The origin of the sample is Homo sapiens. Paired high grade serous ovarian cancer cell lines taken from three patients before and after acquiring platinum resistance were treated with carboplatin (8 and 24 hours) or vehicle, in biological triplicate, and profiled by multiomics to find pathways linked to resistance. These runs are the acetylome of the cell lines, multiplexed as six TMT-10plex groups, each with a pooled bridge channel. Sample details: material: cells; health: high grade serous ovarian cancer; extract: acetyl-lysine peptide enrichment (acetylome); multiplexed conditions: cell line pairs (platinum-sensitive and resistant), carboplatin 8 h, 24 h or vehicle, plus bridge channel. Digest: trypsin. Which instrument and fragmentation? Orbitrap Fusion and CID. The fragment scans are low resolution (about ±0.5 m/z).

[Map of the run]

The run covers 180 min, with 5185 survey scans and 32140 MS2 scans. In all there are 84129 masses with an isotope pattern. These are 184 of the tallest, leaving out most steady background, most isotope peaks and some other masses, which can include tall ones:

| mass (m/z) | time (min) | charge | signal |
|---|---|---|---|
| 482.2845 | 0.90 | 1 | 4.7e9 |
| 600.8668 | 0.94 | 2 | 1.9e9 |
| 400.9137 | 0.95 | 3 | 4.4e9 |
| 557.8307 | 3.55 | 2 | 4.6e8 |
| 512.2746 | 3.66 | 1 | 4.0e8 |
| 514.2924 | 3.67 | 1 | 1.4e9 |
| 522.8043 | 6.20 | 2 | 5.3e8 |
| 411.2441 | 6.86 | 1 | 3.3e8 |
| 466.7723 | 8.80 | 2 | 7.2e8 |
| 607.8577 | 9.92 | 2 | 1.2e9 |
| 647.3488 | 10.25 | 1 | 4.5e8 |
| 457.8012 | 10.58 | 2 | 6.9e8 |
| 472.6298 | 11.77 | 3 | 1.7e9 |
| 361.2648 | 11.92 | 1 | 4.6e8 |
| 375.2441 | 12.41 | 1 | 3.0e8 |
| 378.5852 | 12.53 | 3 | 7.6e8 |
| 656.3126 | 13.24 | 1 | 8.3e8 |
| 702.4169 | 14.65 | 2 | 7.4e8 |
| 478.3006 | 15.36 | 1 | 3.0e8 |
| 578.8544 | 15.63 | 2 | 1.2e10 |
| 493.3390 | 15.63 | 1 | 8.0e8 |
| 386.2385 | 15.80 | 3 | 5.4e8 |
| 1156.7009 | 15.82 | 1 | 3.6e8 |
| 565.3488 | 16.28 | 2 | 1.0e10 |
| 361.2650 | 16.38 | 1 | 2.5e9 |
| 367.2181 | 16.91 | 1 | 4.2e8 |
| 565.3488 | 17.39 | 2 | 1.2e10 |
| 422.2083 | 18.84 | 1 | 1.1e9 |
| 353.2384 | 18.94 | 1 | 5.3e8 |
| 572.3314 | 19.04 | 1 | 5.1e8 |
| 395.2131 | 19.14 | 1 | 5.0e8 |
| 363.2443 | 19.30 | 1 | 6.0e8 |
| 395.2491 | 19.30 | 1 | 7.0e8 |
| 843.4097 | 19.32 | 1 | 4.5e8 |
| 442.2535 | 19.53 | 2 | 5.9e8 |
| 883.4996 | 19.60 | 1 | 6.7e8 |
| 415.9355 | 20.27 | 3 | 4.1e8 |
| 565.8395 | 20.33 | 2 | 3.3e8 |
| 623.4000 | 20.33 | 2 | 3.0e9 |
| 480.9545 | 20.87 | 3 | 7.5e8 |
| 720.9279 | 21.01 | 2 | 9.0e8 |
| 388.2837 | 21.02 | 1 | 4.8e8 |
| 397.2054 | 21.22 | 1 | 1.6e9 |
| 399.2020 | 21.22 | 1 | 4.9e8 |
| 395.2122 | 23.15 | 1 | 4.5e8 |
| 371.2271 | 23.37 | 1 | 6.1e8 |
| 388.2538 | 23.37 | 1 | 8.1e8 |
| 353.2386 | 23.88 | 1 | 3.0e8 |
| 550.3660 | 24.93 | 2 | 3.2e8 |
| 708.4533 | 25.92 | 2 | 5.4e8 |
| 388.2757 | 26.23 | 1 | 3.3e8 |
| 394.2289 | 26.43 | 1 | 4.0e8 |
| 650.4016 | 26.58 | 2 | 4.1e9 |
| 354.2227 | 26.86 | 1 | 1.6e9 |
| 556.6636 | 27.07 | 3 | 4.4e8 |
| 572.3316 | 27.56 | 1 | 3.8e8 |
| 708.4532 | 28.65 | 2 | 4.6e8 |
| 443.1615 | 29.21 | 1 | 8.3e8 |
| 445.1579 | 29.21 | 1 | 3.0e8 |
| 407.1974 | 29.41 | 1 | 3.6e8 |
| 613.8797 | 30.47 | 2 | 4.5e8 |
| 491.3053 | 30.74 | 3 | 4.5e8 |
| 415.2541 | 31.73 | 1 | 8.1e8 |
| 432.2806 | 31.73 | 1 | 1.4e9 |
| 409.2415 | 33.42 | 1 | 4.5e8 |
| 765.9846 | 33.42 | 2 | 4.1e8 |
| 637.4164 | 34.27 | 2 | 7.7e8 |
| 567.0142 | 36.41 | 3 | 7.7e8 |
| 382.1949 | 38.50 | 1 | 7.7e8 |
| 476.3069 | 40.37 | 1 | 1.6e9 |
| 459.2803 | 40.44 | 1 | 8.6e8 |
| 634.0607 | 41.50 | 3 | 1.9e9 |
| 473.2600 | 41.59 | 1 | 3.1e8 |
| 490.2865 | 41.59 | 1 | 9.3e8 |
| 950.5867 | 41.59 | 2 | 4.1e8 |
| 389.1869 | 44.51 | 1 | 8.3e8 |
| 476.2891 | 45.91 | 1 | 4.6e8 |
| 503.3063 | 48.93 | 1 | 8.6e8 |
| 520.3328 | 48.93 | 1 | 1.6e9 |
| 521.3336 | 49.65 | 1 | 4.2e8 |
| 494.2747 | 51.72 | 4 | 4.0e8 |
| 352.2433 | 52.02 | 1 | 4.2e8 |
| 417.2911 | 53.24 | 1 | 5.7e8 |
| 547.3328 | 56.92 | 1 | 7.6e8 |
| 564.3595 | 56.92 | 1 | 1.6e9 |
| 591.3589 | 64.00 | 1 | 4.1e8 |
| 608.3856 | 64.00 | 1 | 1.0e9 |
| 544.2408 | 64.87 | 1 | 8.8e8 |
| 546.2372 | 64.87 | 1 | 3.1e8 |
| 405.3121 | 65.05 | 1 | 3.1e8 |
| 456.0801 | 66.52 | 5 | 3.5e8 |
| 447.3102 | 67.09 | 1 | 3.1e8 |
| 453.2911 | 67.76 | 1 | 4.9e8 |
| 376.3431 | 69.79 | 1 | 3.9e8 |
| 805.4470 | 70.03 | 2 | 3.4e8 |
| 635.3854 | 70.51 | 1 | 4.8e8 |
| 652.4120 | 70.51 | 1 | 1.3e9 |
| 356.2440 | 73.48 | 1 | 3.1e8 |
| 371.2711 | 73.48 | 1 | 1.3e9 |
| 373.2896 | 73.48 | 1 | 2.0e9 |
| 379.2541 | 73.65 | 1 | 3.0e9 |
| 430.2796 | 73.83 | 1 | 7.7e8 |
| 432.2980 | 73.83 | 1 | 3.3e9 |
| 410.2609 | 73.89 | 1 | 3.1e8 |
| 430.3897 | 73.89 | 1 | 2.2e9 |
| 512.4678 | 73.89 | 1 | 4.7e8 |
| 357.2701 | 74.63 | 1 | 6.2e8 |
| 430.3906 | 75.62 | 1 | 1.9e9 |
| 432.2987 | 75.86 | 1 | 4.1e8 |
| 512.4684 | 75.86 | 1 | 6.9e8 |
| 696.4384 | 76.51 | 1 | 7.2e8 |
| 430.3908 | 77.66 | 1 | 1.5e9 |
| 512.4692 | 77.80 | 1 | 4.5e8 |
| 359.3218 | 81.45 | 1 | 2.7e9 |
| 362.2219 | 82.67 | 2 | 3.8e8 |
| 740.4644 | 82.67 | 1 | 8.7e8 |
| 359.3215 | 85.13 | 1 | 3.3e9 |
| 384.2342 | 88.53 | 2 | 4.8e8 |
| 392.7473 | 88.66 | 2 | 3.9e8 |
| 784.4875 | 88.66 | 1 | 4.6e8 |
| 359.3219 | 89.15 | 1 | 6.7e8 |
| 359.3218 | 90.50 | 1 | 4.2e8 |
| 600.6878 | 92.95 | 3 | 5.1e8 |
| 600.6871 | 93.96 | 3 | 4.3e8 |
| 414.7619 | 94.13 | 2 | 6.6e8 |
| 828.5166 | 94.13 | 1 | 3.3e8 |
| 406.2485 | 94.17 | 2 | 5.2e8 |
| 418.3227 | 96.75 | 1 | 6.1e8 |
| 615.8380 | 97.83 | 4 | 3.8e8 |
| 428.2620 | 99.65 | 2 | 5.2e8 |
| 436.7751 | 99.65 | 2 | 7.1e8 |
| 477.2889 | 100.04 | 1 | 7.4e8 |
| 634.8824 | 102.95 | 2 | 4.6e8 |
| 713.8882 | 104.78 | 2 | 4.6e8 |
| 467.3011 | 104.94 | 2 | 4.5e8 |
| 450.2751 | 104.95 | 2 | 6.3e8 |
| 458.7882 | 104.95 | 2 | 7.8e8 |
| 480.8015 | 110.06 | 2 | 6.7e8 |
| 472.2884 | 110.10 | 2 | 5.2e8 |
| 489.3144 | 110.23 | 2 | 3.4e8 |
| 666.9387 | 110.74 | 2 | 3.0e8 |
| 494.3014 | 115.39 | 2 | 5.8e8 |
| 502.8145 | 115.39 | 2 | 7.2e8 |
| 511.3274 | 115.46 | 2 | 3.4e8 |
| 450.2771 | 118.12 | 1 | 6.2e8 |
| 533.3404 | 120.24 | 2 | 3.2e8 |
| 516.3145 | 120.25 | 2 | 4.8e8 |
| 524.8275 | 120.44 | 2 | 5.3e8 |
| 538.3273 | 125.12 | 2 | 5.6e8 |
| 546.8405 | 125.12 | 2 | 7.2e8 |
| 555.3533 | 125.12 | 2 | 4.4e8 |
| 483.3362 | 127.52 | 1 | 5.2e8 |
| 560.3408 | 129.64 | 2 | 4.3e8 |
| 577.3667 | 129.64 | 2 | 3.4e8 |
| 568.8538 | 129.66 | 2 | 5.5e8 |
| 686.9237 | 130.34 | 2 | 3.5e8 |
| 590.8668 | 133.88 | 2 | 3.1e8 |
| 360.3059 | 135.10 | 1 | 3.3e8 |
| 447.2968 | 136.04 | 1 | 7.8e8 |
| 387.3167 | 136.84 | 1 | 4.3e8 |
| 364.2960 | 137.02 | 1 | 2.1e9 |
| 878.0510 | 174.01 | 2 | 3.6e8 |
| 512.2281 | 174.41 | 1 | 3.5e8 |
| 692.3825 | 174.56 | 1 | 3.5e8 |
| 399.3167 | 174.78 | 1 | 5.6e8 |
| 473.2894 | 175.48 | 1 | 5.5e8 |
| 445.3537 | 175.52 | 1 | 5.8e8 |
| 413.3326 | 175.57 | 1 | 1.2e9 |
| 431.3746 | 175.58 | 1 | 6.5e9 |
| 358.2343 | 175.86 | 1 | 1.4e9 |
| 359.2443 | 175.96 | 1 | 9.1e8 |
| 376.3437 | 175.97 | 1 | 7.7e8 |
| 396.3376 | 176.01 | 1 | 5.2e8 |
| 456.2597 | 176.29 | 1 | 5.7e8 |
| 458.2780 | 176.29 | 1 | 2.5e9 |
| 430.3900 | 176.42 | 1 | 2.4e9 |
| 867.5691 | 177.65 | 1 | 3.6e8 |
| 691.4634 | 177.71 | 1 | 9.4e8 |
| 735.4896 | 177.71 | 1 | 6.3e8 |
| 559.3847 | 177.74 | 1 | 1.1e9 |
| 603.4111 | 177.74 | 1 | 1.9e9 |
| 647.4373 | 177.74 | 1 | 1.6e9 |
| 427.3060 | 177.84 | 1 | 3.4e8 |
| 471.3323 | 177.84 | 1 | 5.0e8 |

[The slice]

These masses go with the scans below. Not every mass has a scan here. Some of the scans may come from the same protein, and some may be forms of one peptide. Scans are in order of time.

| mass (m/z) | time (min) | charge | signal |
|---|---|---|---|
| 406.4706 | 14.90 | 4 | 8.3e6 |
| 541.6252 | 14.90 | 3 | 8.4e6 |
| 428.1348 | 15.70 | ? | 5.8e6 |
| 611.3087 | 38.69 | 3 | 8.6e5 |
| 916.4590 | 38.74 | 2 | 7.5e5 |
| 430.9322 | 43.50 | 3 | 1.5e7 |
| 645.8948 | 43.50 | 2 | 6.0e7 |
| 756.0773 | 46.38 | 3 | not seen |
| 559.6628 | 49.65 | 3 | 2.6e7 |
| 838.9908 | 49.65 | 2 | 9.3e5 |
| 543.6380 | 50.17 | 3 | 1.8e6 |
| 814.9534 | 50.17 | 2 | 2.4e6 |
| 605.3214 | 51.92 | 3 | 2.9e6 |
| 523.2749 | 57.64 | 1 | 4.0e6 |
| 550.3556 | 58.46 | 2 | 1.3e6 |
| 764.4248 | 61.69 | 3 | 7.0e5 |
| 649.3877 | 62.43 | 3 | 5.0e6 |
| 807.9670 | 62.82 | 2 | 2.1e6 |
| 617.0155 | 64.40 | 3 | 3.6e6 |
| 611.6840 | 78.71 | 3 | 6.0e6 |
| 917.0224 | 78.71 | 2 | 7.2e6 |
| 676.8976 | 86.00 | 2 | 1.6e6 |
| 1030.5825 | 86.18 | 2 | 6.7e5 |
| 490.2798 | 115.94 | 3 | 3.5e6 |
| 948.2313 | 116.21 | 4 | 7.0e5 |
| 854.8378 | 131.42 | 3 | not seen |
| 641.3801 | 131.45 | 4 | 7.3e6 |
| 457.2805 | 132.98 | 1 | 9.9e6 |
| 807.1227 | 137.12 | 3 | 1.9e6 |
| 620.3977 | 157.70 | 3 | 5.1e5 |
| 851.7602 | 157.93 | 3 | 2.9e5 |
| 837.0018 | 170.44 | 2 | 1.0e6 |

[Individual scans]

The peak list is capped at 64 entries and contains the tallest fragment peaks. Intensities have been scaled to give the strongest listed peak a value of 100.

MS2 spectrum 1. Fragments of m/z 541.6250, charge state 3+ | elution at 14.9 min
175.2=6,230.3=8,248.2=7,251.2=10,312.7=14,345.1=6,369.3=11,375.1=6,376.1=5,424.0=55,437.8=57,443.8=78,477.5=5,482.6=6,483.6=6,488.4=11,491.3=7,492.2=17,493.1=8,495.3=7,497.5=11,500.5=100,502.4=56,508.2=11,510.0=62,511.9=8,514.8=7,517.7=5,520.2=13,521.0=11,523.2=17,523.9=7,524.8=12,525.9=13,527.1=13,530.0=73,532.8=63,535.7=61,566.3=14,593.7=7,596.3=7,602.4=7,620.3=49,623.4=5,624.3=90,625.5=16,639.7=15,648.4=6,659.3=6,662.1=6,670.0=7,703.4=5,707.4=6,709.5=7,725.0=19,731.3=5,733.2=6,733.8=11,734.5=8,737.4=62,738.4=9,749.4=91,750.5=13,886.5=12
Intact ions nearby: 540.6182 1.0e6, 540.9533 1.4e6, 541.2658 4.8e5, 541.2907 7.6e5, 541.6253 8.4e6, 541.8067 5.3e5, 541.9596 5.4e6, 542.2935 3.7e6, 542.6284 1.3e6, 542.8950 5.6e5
Plausible peptides:
1. [+229.1629]-AHGELHEQFK[+42.0106]R	0.99
Peak identities: 175.2 y1 | 345.1 y2 | 492.2 y3 | 620.3 y4 | 749.4 y5 | 375.1 y5 2+ | 886.5 y6 | 443.8 y6 2+ | 500.5 y7 2+ | 662.1 y10 2+ | 495.3 b3 | 248.2 b3 2+ | 624.3 b4 | 312.7 b4 2+ | 737.4 b5 | 369.3 b5 2+ | 437.8 b6 2+ | 502.4 b7 2+ | 566.3 b8 2+ | 639.7 b9 2+ | 725.0 b10 2+ | 535.7 precursor-H2O 3+ | 493.1 y3 M+1 | 738.4 b5 M+1 | 750.5 y5 M+1

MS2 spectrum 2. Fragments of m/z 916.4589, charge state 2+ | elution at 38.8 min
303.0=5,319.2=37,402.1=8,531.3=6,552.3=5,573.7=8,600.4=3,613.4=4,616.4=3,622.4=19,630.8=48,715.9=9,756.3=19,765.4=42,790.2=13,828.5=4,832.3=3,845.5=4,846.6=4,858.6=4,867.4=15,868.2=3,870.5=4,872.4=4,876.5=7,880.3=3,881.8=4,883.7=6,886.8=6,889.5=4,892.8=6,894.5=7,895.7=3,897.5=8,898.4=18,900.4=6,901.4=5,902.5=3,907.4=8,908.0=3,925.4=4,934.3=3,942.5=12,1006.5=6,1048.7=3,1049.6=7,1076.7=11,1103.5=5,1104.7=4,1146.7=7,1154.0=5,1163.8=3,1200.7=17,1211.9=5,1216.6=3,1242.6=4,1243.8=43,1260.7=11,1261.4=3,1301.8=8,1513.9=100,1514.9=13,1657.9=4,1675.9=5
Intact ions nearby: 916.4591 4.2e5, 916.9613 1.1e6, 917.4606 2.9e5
Plausible peptides:
1. [+42.0106]-MEVK[+42.0106]PPPGRPQPDSGR	0.99
Peak identities: 319.2 y3 | 531.3 y5 | 756.3 y7 | 1163.8 y11 | 1260.7 y12 | 630.8 y12 2+ | 715.9 y13 2+ | 765.4 y14 2+ | 303.0 b2 | 402.1 b3 | 1076.7 b9 | 1301.8 b11 | 1513.9 b13 | 1657.9 b15 | 894.5 y8-H2O | 1049.6 y10-NH3 | 1146.7 y11-NH3 | 1242.6 y12-H2O | 845.5 b7-H2O | 846.6 b7-NH3 | 907.4 precursor-H2O 2+ | 895.7 y8-H2O M+1 | 1514.9 b13 M+1

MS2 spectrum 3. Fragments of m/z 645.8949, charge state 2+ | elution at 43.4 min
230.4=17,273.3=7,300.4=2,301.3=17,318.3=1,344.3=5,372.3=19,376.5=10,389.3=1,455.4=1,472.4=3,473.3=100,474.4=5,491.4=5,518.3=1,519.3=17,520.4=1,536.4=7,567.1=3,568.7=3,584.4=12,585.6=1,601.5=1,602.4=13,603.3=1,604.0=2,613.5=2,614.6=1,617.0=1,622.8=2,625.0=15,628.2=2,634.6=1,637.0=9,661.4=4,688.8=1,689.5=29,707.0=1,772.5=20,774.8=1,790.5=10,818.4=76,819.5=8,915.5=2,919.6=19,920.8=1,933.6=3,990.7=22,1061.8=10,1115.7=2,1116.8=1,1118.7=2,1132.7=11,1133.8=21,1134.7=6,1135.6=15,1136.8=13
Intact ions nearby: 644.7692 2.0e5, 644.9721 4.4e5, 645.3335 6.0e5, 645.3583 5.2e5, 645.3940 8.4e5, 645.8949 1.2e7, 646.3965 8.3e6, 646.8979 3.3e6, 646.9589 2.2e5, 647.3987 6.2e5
Plausible peptides:
1. [+229.1629]-AAFK[+42.0106]EPK[+229.1629]	0.99
Peak identities: 376.5 y1 | 473.3 y2 | 602.4 y3 | 772.5 y4 | 919.6 y5 | 990.7 y6 | 301.3 b1 | 372.3 b2 | 519.3 b3 | 689.5 b4 | 818.4 b5 | 584.4 y3-H2O | 273.3 a1 | 344.3 a2 | 491.4 a3 | 661.4 a4 | 790.5 a5 | 637.0 precursor-H2O 2+ | 474.4 y2 M+1 | 520.4 b3 M+1 | 603.3 y3 M+1 | 819.5 b5 M+1 | 920.8 y5 M+1

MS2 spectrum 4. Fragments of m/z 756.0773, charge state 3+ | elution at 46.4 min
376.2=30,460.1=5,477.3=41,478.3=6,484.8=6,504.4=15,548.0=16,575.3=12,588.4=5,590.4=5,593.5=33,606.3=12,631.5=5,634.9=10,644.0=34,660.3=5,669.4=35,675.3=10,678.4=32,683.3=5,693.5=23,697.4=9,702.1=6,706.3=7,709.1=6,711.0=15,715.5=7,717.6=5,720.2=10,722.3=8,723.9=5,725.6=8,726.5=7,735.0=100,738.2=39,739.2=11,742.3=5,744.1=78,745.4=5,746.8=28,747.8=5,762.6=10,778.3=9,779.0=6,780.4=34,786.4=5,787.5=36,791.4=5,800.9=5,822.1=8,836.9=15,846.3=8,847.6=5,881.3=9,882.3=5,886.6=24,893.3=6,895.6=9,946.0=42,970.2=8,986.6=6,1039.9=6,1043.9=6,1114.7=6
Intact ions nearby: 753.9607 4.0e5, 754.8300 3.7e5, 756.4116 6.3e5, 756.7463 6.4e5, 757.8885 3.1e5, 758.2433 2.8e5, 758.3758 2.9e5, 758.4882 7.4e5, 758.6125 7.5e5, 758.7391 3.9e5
Plausible peptides:
1. [+229.1629]-ETPSATK[+42.0106]QATSISSETK[+229.1629]	0.99
Peak identities: 376.2 y1 | 477.3 y2 | 606.3 y3 | 693.5 y4 | 780.4 y5 | 460.1 b2 | 986.6 b7 | 1114.7 b8 | 593.5 b9 2+ | 644.0 b10 2+ | 744.1 b12 2+ | 787.5 b13 2+ | 895.6 b15 2+ | 946.0 b16 2+ | 588.4 y3-H2O | 675.3 y4-H2O | 634.9 b10-H2O 2+ | 678.4 b11-H2O 2+ | 735.0 b12-H2O 2+ | 778.3 b13-H2O 2+ | 822.1 b14-H2O 2+ | 886.6 b15-H2O 2+ | 478.3 y2 M+1

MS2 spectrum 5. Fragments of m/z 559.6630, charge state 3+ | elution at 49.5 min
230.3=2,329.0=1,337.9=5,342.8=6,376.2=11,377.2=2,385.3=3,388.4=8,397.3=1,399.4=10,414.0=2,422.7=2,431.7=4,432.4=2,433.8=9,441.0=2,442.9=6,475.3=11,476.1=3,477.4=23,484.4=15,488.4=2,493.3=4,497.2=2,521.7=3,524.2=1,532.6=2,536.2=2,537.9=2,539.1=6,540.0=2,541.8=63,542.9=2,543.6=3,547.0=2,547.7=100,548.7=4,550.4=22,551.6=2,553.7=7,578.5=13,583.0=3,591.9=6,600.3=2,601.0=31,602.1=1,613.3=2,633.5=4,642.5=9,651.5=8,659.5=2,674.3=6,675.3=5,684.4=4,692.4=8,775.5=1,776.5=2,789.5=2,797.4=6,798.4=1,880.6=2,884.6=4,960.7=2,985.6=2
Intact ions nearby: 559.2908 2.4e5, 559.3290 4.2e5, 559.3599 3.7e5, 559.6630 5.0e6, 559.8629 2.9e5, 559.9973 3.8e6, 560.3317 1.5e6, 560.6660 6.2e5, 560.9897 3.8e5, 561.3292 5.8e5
Plausible peptides:
1. [+229.1629]-HFVALSTNTTK[+229.1629]	0.99
Peak identities: 376.2 y1 | 477.4 y2 | 578.5 y3 | 692.4 y4 | 441.0 y6 2+ | 684.4 b4 | 342.8 b4 2+ | 797.4 b5 | 399.4 b5 2+ | 884.6 b6 | 442.9 b6 2+ | 493.3 b7 2+ | 550.4 b8 2+ | 601.0 b9 2+ | 651.5 b10 2+ | 674.3 y4-H2O | 433.8 b6-H2O 2+ | 484.4 b7-H2O 2+ | 642.5 b10-H2O 2+ | 541.8 b8-H2O 2+ or b8-NH3 2+ | 377.2 y1 M+1 | 798.4 b5 M+1

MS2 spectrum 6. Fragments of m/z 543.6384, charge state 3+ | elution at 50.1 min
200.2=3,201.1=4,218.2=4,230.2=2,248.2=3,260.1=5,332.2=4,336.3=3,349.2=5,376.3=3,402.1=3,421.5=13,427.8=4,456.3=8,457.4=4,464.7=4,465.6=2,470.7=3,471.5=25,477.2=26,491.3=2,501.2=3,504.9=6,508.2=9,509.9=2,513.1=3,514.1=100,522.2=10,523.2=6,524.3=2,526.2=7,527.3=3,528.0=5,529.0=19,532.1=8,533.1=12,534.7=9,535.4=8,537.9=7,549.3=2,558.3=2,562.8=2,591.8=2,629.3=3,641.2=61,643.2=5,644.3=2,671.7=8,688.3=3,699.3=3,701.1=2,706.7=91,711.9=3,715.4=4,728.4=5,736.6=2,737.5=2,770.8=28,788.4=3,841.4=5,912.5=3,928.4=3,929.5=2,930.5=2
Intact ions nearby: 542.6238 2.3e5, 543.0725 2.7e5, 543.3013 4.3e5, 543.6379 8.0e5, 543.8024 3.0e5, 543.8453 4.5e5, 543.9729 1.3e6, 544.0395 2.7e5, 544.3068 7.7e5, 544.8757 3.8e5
Plausible peptides:
1. [+229.1629]-LQAEK[+42.0106]SRPVMQA	0.99
Peak identities: 218.2 y2 | 349.2 y3 | 788.4 y7 | 421.5 b5 2+ | 641.2 b9 2+ | 706.7 b10 2+ | 770.8 b11 2+ | 514.1 b11 3+ | 535.4 y9-H2O 2+

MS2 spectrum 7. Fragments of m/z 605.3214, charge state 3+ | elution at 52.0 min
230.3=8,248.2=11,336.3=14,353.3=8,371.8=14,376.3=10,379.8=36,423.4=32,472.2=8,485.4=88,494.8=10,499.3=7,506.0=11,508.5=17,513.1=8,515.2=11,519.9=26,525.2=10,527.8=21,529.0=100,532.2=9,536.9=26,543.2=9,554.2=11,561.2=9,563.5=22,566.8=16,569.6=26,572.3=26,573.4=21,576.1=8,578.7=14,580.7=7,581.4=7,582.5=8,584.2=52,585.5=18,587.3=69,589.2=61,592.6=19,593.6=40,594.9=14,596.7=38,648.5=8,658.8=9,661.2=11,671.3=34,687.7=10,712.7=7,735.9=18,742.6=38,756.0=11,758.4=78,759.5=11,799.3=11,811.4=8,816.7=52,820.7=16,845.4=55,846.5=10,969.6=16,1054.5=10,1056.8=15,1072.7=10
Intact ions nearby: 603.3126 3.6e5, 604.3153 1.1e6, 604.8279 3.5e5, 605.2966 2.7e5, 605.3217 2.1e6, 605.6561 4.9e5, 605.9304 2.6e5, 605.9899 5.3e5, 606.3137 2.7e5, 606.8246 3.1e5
Plausible peptides:
1. [+229.1629]-ELQAAGK[+42.0106]SPEDLER	0.99
Peak identities: 532.2 y4 | 661.2 y5 | 758.4 y6 | 379.8 y6 2+ | 845.4 y7 | 423.4 y7 2+ | 508.5 y8 2+ | 536.9 y9 2+ | 472.2 b2 | 671.3 b4 | 742.6 b5 | 799.3 b6 | 969.6 b7 | 485.4 b7 2+ | 1056.8 b8 | 529.0 b8 2+ | 756.0 b12 2+ | 820.7 b13 2+ | 515.2 y4-NH3 | 499.3 y8-H2O 2+ | 519.9 b8-H2O 2+ | 811.4 b13-H2O 2+ | 572.3 y10 2+ or a3 | 759.5 y6 M+1 | 846.5 y7 M+1

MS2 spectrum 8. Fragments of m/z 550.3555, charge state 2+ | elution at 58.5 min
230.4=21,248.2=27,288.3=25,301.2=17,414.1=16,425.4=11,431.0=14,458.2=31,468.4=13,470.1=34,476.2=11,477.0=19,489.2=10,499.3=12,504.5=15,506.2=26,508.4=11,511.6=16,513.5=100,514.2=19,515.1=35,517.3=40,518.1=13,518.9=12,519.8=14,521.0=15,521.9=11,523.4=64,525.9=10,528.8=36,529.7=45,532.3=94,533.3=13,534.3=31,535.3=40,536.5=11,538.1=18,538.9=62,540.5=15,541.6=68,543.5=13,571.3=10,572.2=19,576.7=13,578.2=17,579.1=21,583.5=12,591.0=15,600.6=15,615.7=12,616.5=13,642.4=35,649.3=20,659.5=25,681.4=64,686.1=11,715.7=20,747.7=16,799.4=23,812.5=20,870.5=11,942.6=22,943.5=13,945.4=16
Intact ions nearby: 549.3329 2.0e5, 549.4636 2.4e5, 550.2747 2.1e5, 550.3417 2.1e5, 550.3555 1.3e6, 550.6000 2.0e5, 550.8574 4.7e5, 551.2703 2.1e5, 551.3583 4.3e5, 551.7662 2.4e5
Plausible peptides:
1. [+229.1629]-AIVEK[+42.0106]LR	0.45
Peak identities: 288.3 y2 | 458.2 y3 | 799.4 y6 | 301.2 b1 | 414.1 b2 | 513.5 b3 | 642.4 b4 | 812.5 b5 | 541.6 precursor-H2O 2+

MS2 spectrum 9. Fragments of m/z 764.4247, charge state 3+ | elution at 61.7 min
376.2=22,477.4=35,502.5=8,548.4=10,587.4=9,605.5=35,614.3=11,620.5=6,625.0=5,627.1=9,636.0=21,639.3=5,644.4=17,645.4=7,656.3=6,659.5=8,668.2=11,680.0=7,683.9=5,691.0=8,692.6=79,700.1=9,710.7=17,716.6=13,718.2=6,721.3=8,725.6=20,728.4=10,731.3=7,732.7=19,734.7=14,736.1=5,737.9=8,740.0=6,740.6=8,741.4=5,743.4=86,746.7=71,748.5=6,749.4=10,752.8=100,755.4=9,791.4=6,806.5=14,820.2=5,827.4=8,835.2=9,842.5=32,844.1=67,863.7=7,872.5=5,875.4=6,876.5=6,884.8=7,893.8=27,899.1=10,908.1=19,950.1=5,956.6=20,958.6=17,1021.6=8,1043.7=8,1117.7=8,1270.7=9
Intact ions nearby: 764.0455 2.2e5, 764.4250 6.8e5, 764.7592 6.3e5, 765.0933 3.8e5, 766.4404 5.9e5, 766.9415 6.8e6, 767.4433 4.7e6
Plausible peptides:
1. [+229.1629]-LDSVVVNSGK[+42.0106]QSNSGATK[+229.1629]	0.99
Peak identities: 376.2 y1 | 477.4 y2 | 548.4 y3 | 605.5 y4 | 692.6 y5 | 806.5 y6 | 1021.6 y8 | 625.0 y10 2+ | 668.2 y11 2+ | 644.4 b4 | 842.5 b6 | 956.6 b7 | 1043.7 b8 | 1270.7 b10 | 636.0 b10 2+ | 700.1 b11 2+ | 844.1 b14 2+ | 872.5 b15 2+ | 908.1 b16 2+ | 958.6 b17 2+ | 876.5 y7-NH3 | 659.5 y11-H2O 2+ | 716.6 y12-H2O 2+ | 627.1 b10-H2O 2+ | 691.0 b11-H2O 2+ | 835.2 b14-H2O 2+ | 899.1 b16-H2O 2+ | 587.4 y4-H2O or y9-H2O 2+ | 725.6 y12 2+ or b5-H2O | 743.4 b12 2+ or b5 | 645.4 b4 M+1

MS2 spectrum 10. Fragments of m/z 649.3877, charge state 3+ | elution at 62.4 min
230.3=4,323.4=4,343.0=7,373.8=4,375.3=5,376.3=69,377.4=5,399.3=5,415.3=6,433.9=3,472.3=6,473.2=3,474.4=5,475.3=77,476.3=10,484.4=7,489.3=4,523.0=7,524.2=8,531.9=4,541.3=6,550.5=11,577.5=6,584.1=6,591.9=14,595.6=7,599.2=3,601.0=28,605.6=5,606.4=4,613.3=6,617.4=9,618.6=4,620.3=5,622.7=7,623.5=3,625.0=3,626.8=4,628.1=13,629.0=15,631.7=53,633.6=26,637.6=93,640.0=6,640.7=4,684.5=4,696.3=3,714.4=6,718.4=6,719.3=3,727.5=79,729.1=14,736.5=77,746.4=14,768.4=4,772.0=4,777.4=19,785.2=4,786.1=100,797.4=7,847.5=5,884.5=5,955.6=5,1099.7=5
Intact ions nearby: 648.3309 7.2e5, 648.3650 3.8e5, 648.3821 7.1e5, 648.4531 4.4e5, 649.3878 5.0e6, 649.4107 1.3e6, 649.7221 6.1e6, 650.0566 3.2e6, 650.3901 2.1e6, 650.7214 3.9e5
Compared with scan 5, this peptide measures about 269.17 Da heavier. Recurring here: that scan's b4, b5, b6, b8 2+, b9 2+ and y1. Shifted by that mass, divided by the ion's charge: that scan's b10 2+ to 786.1 (b12 2+ here), y2 to 746.4 (y4 here), y3 to 847.5 (y5 here).
Plausible peptides:
1. [+229.1629]-HFVALSTNTTK[+42.0106]VK[+229.1629]	0.99
Peak identities: 376.3 y1 | 475.3 y2 | 746.4 y4 | 847.5 y5 | 531.9 y7 2+ | 631.7 y9 2+ | 613.3 b3 | 684.5 b4 | 797.4 b5 | 884.5 b6 | 1099.7 b8 | 550.5 b8 2+ | 601.0 b9 2+ | 736.5 b11 2+ | 786.1 b12 2+ | 591.9 b9-H2O 2+ | 727.5 b11-H2O 2+ | 777.4 b12-NH3 2+ or b12-H2O 2+ | 377.4 y1 M+1 | 476.3 y2 M+1

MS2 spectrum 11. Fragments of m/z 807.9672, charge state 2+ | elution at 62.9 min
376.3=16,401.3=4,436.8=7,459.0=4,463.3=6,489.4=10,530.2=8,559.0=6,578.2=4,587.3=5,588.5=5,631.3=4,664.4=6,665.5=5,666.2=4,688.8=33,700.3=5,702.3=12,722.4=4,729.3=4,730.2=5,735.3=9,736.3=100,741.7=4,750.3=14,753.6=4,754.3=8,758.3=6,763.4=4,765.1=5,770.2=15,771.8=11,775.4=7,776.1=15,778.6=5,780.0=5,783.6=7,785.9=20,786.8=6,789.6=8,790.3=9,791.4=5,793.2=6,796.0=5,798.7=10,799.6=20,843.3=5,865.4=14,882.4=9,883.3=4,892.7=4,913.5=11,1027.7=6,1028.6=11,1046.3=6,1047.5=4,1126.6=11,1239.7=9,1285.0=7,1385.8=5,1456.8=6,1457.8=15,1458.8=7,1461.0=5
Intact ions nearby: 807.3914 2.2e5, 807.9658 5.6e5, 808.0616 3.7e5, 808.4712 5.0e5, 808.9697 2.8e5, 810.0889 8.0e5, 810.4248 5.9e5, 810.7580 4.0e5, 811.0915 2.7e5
Plausible peptides:
1. [+229.1629]-TQQYYNVLK[+229.1629]	0.99
Peak identities: 376.3 y1 | 489.4 y2 | 588.5 y3 | 702.3 y4 | 865.4 y5 | 1028.6 y6 | 587.3 b3 | 750.3 b4 | 913.5 b5 | 1126.6 b7 | 1239.7 b8 | 722.4 a4

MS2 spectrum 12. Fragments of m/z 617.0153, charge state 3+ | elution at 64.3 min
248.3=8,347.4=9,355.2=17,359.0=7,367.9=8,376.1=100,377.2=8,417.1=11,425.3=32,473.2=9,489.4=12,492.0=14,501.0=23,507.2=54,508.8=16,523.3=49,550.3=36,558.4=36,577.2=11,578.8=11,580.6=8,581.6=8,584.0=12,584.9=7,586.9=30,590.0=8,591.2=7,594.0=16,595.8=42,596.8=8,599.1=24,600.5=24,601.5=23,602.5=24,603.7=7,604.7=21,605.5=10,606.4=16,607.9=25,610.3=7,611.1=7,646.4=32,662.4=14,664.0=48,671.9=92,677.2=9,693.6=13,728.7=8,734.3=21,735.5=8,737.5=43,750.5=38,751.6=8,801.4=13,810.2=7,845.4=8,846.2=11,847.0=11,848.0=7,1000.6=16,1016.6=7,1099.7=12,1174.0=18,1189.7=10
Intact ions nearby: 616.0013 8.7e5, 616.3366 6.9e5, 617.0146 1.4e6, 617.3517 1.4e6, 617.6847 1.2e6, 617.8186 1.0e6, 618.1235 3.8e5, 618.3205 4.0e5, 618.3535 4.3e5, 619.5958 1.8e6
Plausible peptides:
1. [+229.1629]-IMATPEQVGK[+42.0106]M[+15.9949]K[+229.1629]	0.98
Peak identities: 523.3 y2 | 693.6 y3 | 347.4 y3 2+ | 750.5 y4 | 425.3 y5 2+ | 489.4 y6 2+ | 602.5 y8 2+ | 646.4 b4 | 1000.6 b7 | 501.0 b7 2+ | 1099.7 b8 | 550.3 b8 2+ | 578.8 b9 2+ | 664.0 b10 2+ | 737.5 b11 2+ | 492.0 b7-H2O 2+ | 611.1 precursor-H2O 3+ | 751.6 y4 M+1

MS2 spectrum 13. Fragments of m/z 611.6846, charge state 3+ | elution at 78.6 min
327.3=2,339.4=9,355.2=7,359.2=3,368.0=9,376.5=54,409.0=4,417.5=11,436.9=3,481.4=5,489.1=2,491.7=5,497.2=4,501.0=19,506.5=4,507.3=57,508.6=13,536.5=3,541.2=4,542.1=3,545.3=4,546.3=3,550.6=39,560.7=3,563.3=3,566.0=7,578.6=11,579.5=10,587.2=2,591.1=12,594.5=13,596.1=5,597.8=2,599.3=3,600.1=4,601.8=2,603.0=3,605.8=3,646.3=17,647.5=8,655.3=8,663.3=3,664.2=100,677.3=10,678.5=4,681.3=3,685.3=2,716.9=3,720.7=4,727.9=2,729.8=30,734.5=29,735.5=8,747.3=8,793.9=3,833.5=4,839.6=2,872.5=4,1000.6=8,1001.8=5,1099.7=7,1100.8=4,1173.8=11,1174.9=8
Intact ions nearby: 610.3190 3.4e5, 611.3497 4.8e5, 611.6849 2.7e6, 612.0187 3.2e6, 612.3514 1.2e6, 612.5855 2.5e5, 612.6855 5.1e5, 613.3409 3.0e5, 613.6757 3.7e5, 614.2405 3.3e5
Relative to scan 12, the neutral mass is about 15.99 Da lighter. Shared peaks include scan 12's b4, b7, b7 2+, b8, b8 2+, b9 2+ and b10 2+. Moved by the same mass, divided by the ion's charge: scan 12's b11 2+ to 729.8, y2 to 507.3, y3 to 677.3, y3 2+ to 339.4, y4 to 734.5.
Plausible peptides:
1. [+229.1629]-IMATPEQVGK[+42.0106]MK[+229.1629]	0.99
Peak identities: 376.5 y1 | 507.3 y2 | 677.3 y3 | 339.4 y3 2+ | 734.5 y4 | 368.0 y4 2+ | 833.5 y5 | 417.5 y5 2+ | 481.4 y6 2+ | 594.5 y8 2+ | 545.3 b3 | 646.3 b4 | 872.5 b6 | 436.9 b6 2+ | 1000.6 b7 | 501.0 b7 2+ | 1099.7 b8 | 550.6 b8 2+ | 578.6 b9 2+ | 664.2 b10 2+ | 729.8 b11 2+ | 359.2 y1-NH3 | 655.3 b10-H2O 2+ or b10-NH3 2+ | 647.5 b4 M+1 | 678.5 y3 M+1 | 735.5 y4 M+1 | 1100.8 b8 M+1

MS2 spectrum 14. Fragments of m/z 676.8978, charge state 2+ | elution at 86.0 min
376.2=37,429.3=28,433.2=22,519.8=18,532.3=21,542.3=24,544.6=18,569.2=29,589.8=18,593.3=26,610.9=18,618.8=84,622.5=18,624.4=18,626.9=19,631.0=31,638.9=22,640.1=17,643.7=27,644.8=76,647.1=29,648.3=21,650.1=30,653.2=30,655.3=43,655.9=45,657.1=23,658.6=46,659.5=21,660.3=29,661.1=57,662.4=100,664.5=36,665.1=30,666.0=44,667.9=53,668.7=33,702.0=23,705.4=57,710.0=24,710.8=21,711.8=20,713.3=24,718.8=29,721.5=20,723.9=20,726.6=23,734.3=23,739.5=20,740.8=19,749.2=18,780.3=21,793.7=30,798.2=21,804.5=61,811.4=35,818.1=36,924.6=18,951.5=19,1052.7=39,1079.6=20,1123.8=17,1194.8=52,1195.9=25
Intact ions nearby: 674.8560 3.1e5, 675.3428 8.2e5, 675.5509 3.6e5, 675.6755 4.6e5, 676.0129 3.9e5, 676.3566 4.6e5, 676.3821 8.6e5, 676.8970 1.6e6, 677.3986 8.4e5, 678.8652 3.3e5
Plausible peptides:
1. [+229.1629]-AGAIYVFQVR	0.99
Peak identities: 811.4 y6 | 924.6 y7 | 1052.7 y9 | 429.3 b3 | 542.3 b4 | 705.4 b5 | 804.5 b6 | 951.5 b7 | 1079.6 b8 | 532.3 y4-NH3 | 667.9 precursor-H2O 2+

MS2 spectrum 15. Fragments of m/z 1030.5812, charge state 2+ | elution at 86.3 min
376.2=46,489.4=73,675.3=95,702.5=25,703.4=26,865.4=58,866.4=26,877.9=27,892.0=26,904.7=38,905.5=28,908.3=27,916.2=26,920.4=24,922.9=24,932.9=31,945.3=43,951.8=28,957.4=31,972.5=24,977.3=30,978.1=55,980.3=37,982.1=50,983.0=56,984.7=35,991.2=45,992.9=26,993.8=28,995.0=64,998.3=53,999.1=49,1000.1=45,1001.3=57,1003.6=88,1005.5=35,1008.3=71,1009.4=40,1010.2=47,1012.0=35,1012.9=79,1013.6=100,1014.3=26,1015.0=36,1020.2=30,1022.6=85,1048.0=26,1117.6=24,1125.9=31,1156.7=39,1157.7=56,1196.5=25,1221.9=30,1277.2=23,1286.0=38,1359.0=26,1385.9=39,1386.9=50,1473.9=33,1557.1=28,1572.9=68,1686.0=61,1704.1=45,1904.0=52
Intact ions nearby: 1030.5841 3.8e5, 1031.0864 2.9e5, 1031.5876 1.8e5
Against scan 11, the neutral mass is about 445.23 Da heavier. The peaks in common include that scan's y1, y2, y4 and y5.
Plausible peptides:
1. [+229.1629]-QFK[+42.0106]TQQYYNVLK[+229.1629]	0.99
Peak identities: 376.2 y1 | 489.4 y2 | 702.5 y4 | 865.4 y5 | 1156.7 y7 | 1385.9 y9 | 675.3 b3 | 866.4 y5 M+1

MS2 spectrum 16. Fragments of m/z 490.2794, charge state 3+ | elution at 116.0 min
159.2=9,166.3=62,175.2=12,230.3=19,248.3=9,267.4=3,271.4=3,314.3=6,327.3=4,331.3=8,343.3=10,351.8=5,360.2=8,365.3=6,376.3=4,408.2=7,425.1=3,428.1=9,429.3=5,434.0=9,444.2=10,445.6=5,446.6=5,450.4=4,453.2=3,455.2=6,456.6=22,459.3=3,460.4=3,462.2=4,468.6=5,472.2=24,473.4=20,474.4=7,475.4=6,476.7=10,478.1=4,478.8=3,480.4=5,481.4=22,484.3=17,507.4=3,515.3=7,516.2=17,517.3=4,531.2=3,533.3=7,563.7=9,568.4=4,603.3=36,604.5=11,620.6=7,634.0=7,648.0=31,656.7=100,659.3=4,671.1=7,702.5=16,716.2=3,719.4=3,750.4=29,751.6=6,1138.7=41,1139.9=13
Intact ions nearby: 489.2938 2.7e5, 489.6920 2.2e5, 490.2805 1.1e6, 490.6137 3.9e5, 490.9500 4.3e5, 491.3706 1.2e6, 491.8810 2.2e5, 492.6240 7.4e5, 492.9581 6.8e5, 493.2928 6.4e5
Plausible peptides:
1. [+229.1629]-LLFFWSDRR	0.99
Peak identities: 175.2 y1 | 331.3 y2 | 166.3 y2 2+ | 533.3 y4 | 267.4 y4 2+ | 719.4 y5 | 360.2 y5 2+ | 434.0 y6 2+ | 507.4 y7 2+ | 563.7 y8 2+ | 343.3 b1 | 456.6 b2 | 603.3 b3 | 750.4 b4 | 1138.7 b7 | 648.0 b8 2+ | 314.3 y2-NH3 | 516.2 y4-NH3 | 484.3 precursor-H2O 3+ | 159.2 W immonium | 517.3 y4-NH3 M+1 | 604.5 b3 M+1 | 751.6 b4 M+1 | 1139.9 b7 M+1

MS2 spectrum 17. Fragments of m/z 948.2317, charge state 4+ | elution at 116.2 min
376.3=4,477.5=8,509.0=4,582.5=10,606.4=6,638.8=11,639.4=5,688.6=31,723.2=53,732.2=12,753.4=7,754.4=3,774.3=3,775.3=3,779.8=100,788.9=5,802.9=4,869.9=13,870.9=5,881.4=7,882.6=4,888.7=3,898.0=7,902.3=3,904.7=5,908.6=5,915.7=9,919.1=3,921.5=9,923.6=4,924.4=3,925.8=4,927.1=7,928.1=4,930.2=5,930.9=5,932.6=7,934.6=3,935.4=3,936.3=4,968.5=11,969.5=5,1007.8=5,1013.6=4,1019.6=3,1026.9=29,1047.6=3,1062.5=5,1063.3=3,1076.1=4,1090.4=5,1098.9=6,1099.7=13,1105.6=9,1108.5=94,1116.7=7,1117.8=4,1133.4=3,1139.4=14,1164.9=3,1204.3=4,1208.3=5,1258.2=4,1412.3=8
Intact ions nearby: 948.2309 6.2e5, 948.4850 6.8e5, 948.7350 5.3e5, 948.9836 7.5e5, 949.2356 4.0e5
Plausible peptides:
1. [+229.1629]-GHDHVLQFLVSIPSYEPQETDSLSQM[+15.9949]ETK[+229.1629]	0.99
Peak identities: 376.3 y1 | 477.5 y2 | 606.4 y3 | 753.4 y4 | 881.4 y5 | 968.5 y6 | 869.9 y13 2+ | 934.6 y14 2+ | 1164.9 y18 2+ | 1208.3 y19 2+ | 582.5 b8 2+ | 638.8 b9 2+ | 688.6 b10 2+ | 732.2 b11 2+ | 1026.9 b16 2+ | 1139.4 b18 2+ | 1105.6 b27 3+ | 723.2 b11-H2O 2+ | 779.8 b12-H2O 2+ | 754.4 y4 M+1 | 882.6 y5 M+1 | 969.5 y6 M+1

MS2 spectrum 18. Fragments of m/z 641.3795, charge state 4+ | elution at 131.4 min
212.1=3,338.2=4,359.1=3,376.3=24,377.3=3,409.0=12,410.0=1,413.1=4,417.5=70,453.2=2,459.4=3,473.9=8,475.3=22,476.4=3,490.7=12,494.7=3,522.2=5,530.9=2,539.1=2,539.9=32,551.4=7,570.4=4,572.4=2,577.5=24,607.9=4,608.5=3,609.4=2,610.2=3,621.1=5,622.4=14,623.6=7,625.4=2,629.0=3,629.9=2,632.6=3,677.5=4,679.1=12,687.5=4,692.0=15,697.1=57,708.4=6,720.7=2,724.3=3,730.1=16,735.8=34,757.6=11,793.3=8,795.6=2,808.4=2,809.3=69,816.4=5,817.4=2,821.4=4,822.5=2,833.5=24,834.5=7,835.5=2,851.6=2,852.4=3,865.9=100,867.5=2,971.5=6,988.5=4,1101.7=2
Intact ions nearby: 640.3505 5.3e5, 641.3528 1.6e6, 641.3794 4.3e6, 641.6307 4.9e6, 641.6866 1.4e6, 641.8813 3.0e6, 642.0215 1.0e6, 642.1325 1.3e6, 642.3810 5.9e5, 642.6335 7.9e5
Plausible peptides:
1. [+229.1629]-HLANHDVQVILFLPNFVK[+229.1629]	0.99
Peak identities: 376.3 y1 | 475.3 y2 | 622.4 y3 | 833.5 y5 | 417.5 y5 2+ | 473.9 y6 2+ | 551.4 b3 | 459.4 b6 2+ | 679.1 b10 2+ | 735.8 b11 2+ | 490.7 b11 3+ | 809.3 b12 2+ | 539.9 b12 3+ | 865.9 b13 2+ | 577.5 b13 3+ | 697.1 b16 3+ | 730.1 b17 3+ | 988.5 a7 | 377.3 y1 M+1 | 476.4 y2 M+1 | 834.5 y5 M+1

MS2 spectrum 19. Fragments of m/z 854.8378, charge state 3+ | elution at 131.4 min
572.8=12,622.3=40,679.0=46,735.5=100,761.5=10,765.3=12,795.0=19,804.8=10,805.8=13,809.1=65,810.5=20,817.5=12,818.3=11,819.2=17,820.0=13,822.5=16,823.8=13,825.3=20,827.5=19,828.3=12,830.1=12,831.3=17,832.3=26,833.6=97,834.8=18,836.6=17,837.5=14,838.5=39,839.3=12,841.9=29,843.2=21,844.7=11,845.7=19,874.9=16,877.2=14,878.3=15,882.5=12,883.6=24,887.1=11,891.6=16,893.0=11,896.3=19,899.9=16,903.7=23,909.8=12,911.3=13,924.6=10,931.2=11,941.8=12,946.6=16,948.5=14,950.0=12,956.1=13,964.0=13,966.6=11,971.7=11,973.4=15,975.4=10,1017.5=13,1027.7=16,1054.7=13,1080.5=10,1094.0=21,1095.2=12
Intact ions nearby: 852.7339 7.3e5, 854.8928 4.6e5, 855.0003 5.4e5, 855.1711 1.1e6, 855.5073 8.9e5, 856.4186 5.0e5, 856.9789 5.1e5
The same neutral mass as scan 18, in a different charge state and at about the same time. The peaks in common include that scan's b10 2+, b11 2+, b12 2+ and y5.
Plausible peptides:
1. [+229.1629]-HLANHDVQVILFLPNFVK[+229.1629]	0.90
Peak identities: 833.6 y5 | 946.6 y6 | 823.8 y12 2+ | 679.0 b10 2+ | 735.5 b11 2+ | 809.1 b12 2+ | 622.3 y3 or b9 2+

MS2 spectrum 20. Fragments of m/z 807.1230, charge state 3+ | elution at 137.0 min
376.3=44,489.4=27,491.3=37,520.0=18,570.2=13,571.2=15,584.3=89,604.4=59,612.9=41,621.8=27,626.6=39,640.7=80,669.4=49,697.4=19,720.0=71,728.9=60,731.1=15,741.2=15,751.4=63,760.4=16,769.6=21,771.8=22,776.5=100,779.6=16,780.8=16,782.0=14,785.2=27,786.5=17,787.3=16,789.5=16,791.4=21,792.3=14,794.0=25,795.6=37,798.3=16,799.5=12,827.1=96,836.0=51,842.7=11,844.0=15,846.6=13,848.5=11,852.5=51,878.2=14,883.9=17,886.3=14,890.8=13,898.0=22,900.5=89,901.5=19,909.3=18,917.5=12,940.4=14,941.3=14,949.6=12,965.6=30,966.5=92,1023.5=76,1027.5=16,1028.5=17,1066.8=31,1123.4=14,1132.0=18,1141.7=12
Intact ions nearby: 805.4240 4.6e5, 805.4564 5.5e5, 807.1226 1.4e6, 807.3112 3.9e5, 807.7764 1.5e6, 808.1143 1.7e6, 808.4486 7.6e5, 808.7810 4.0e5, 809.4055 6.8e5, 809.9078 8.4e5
Plausible peptides:
1. [+229.1629]-TFHIFYQLLSGAGEHLK[+229.1629]	0.99
Peak identities: 376.3 y1 | 489.4 y2 | 626.6 y3 | 940.4 y7 | 1027.5 y8 | 571.2 y9 2+ | 846.6 y13 2+ | 520.0 b6 2+ | 640.7 b8 2+ | 966.5 b15 2+ | 697.4 y16 3+ or b9 2+

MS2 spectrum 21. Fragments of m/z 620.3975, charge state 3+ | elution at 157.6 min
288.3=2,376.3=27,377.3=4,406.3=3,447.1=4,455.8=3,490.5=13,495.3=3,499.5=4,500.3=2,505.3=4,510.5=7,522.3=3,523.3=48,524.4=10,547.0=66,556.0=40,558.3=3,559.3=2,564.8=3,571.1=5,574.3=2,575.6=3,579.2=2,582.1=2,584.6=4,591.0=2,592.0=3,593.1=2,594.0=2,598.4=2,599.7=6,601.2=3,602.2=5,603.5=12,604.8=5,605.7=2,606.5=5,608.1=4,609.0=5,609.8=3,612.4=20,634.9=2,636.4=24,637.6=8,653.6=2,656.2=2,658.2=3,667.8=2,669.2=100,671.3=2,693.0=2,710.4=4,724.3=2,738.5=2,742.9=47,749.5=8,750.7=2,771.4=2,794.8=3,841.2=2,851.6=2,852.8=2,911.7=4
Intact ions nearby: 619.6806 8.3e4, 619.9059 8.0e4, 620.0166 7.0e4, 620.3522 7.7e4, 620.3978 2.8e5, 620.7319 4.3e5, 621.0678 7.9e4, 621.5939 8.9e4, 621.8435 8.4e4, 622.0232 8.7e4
Plausible peptides:
1. [+229.1629]-QPVVASVSLLIFK[+229.1629]	0.99
Peak identities: 376.3 y1 | 523.3 y2 | 636.4 y3 | 749.5 y4 | 556.0 b9 2+ | 612.4 b10 2+ | 669.2 b11 2+ | 742.9 b12 2+ | 490.5 b8-H2O 2+ | 547.0 b9-H2O 2+ | 603.5 b10-H2O 2+ | 377.3 y1 M+1 | 524.4 y2 M+1 | 637.6 y3 M+1 | 750.7 y4 M+1

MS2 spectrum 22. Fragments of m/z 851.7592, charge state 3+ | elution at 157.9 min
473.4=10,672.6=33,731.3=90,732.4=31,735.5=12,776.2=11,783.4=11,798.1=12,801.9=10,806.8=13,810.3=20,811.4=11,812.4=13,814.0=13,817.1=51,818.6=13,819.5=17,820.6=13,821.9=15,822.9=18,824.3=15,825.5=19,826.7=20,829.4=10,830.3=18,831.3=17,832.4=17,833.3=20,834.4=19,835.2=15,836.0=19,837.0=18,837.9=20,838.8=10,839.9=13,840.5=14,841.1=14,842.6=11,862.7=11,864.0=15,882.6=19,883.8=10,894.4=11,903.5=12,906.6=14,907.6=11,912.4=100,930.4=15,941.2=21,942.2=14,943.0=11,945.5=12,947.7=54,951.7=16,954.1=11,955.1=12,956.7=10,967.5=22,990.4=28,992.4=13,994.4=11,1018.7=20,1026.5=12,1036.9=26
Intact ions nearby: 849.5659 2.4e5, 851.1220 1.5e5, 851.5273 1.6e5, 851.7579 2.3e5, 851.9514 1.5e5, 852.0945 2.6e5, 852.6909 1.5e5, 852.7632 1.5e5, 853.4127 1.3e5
Plausible peptides:
1. [+229.1629]-QAGLLAVMAQMGC[+57.0215]YVPAEVC[+57.0215]R	0.90
Peak identities: 731.3 y6 | 830.3 y7 | 735.5 y12 2+ | 783.4 b6 | 882.6 b7 | 672.6 b11 2+ | 862.7 b14 2+ | 912.4 b15 2+ | 732.4 y6 M+1 | 883.8 b7 M+1

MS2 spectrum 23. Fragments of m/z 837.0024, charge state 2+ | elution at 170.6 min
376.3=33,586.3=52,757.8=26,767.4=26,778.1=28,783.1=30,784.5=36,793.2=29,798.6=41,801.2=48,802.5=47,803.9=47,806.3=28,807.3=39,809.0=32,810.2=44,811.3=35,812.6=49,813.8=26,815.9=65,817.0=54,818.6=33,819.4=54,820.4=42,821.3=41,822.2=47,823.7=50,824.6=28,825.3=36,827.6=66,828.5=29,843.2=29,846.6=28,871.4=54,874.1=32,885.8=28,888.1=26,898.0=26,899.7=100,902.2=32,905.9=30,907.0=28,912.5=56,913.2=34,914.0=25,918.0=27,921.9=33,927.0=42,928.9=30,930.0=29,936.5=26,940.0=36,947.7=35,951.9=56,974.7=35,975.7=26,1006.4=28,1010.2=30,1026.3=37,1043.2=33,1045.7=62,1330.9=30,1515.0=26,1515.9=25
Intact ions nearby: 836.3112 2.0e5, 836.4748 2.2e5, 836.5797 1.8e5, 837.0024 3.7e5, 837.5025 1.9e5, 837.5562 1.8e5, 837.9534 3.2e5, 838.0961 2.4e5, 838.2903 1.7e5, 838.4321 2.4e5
Plausible peptides:
1. [+229.1629]-LQNLEFALNLLR	0.90
Peak identities: 846.6 y7 | 1330.9 y11 | 827.6 b5 | 974.7 b6 | 1045.7 b7 | 828.5 b5 M+1

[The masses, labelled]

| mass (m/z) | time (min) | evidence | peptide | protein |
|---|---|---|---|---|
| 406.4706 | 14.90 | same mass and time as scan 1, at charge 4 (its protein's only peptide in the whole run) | [+229.1629]-AHGELHEQFK[+42.0106]R | DOCK7 (rests on one peptide) |
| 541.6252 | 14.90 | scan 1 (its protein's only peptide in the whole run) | [+229.1629]-AHGELHEQFK[+42.0106]R | DOCK7 (rests on one peptide) |
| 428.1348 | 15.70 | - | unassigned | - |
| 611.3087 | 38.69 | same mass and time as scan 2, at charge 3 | [+42.0106]-MEVK[+42.0106]PPPGRPQPDSGR | HNRNPA3 |
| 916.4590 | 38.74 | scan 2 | [+42.0106]-MEVK[+42.0106]PPPGRPQPDSGR | HNRNPA3 |
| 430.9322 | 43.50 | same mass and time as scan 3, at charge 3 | [+229.1629]-AAFK[+42.0106]EPK[+229.1629] | MLLT1 |
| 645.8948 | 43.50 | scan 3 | [+229.1629]-AAFK[+42.0106]EPK[+229.1629] | MLLT1 |
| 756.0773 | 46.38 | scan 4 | [+229.1629]-ETPSATK[+42.0106]QATSISSETK[+229.1629] | MSH6 |
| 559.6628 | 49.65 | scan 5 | [+229.1629]-HFVALSTNTTK[+229.1629] | GPI |
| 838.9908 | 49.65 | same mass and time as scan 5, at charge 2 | [+229.1629]-HFVALSTNTTK[+229.1629] | GPI |
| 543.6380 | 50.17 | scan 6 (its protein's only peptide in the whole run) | [+229.1629]-LQAEK[+42.0106]SRPVMQA | NOSIP (rests on one peptide) |
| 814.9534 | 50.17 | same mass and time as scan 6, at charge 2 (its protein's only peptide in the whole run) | [+229.1629]-LQAEK[+42.0106]SRPVMQA | NOSIP (rests on one peptide) |
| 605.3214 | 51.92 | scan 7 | [+229.1629]-ELQAAGK[+42.0106]SPEDLER | GPI |
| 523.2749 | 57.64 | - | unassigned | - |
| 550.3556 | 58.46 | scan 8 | [+229.1629]-AIVEK[+42.0106]LR (only a guess) | XRCC6, if the peptide is right |
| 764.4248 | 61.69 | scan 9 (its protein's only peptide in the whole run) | [+229.1629]-LDSVVVNSGK[+42.0106]QSNSGATK[+229.1629] | NCOA6 (rests on one peptide) |
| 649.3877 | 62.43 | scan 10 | [+229.1629]-HFVALSTNTTK[+42.0106]VK[+229.1629] | GPI |
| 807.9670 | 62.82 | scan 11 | [+229.1629]-TQQYYNVLK[+229.1629] | ACSF2 |
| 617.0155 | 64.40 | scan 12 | [+229.1629]-IMATPEQVGK[+42.0106]M[+15.9949]K[+229.1629] | XRCC6 |
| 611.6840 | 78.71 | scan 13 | [+229.1629]-IMATPEQVGK[+42.0106]MK[+229.1629] | XRCC6 |
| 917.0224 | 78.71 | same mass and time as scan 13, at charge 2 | [+229.1629]-IMATPEQVGK[+42.0106]MK[+229.1629] | XRCC6 |
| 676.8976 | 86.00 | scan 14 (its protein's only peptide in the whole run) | [+229.1629]-AGAIYVFQVR | EPHB2 (rests on one peptide) |
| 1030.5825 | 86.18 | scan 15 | [+229.1629]-QFK[+42.0106]TQQYYNVLK[+229.1629] | ACSF2 |
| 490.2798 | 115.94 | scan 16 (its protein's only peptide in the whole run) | [+229.1629]-LLFFWSDRR | EGLN1 (or a close relative) (rests on one peptide) |
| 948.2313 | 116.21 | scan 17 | [+229.1629]-GHDHVLQFLVSIPSYEPQETDSLSQM[+15.9949]ETK[+229.1629] | PPL |
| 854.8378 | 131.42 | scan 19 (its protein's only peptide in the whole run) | [+229.1629]-HLANHDVQVILFLPNFVK[+229.1629] | EDC3 (rests on one peptide) |
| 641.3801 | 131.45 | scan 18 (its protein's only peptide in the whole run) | [+229.1629]-HLANHDVQVILFLPNFVK[+229.1629] | EDC3 (rests on one peptide) |
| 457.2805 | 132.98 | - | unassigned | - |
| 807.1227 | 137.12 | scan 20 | [+229.1629]-TFHIFYQLLSGAGEHLK[+229.1629] | MYH10 |
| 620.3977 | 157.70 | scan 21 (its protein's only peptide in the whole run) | [+229.1629]-QPVVASVSLLIFK[+229.1629] | MECR (rests on one peptide) |
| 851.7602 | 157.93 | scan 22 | [+229.1629]-QAGLLAVMAQMGC[+57.0215]YVPAEVC[+57.0215]R | MSH6 |
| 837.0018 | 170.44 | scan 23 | [+229.1629]-LQNLEFALNLLR | PPL |

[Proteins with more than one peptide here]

- Scans 4 and 22: 2 peptides of DNA mismatch repair protein Msh6 (MSH6, P52701). These scans cover residues 318-334 and 1146-1166 of its 1360 residues.
- Scans 5, 7 and 10: 3 peptides of Glucose-6-phosphate isomerase (GPI, P06744). These scans cover residues 242-254 and 448-461 of its 558 residues.
- Scans 11 and 15: 2 peptides of Medium-chain acyl-CoA ligase ACSF2, mitochondrial (ACSF2, Q96CM8). These scans cover residues 180-191 of its 615 residues.
- Scans 17 and 23: 2 peptides of Periplakin (PPL, O60437). These scans cover residues 738-766 and 857-868 of its 1756 residues.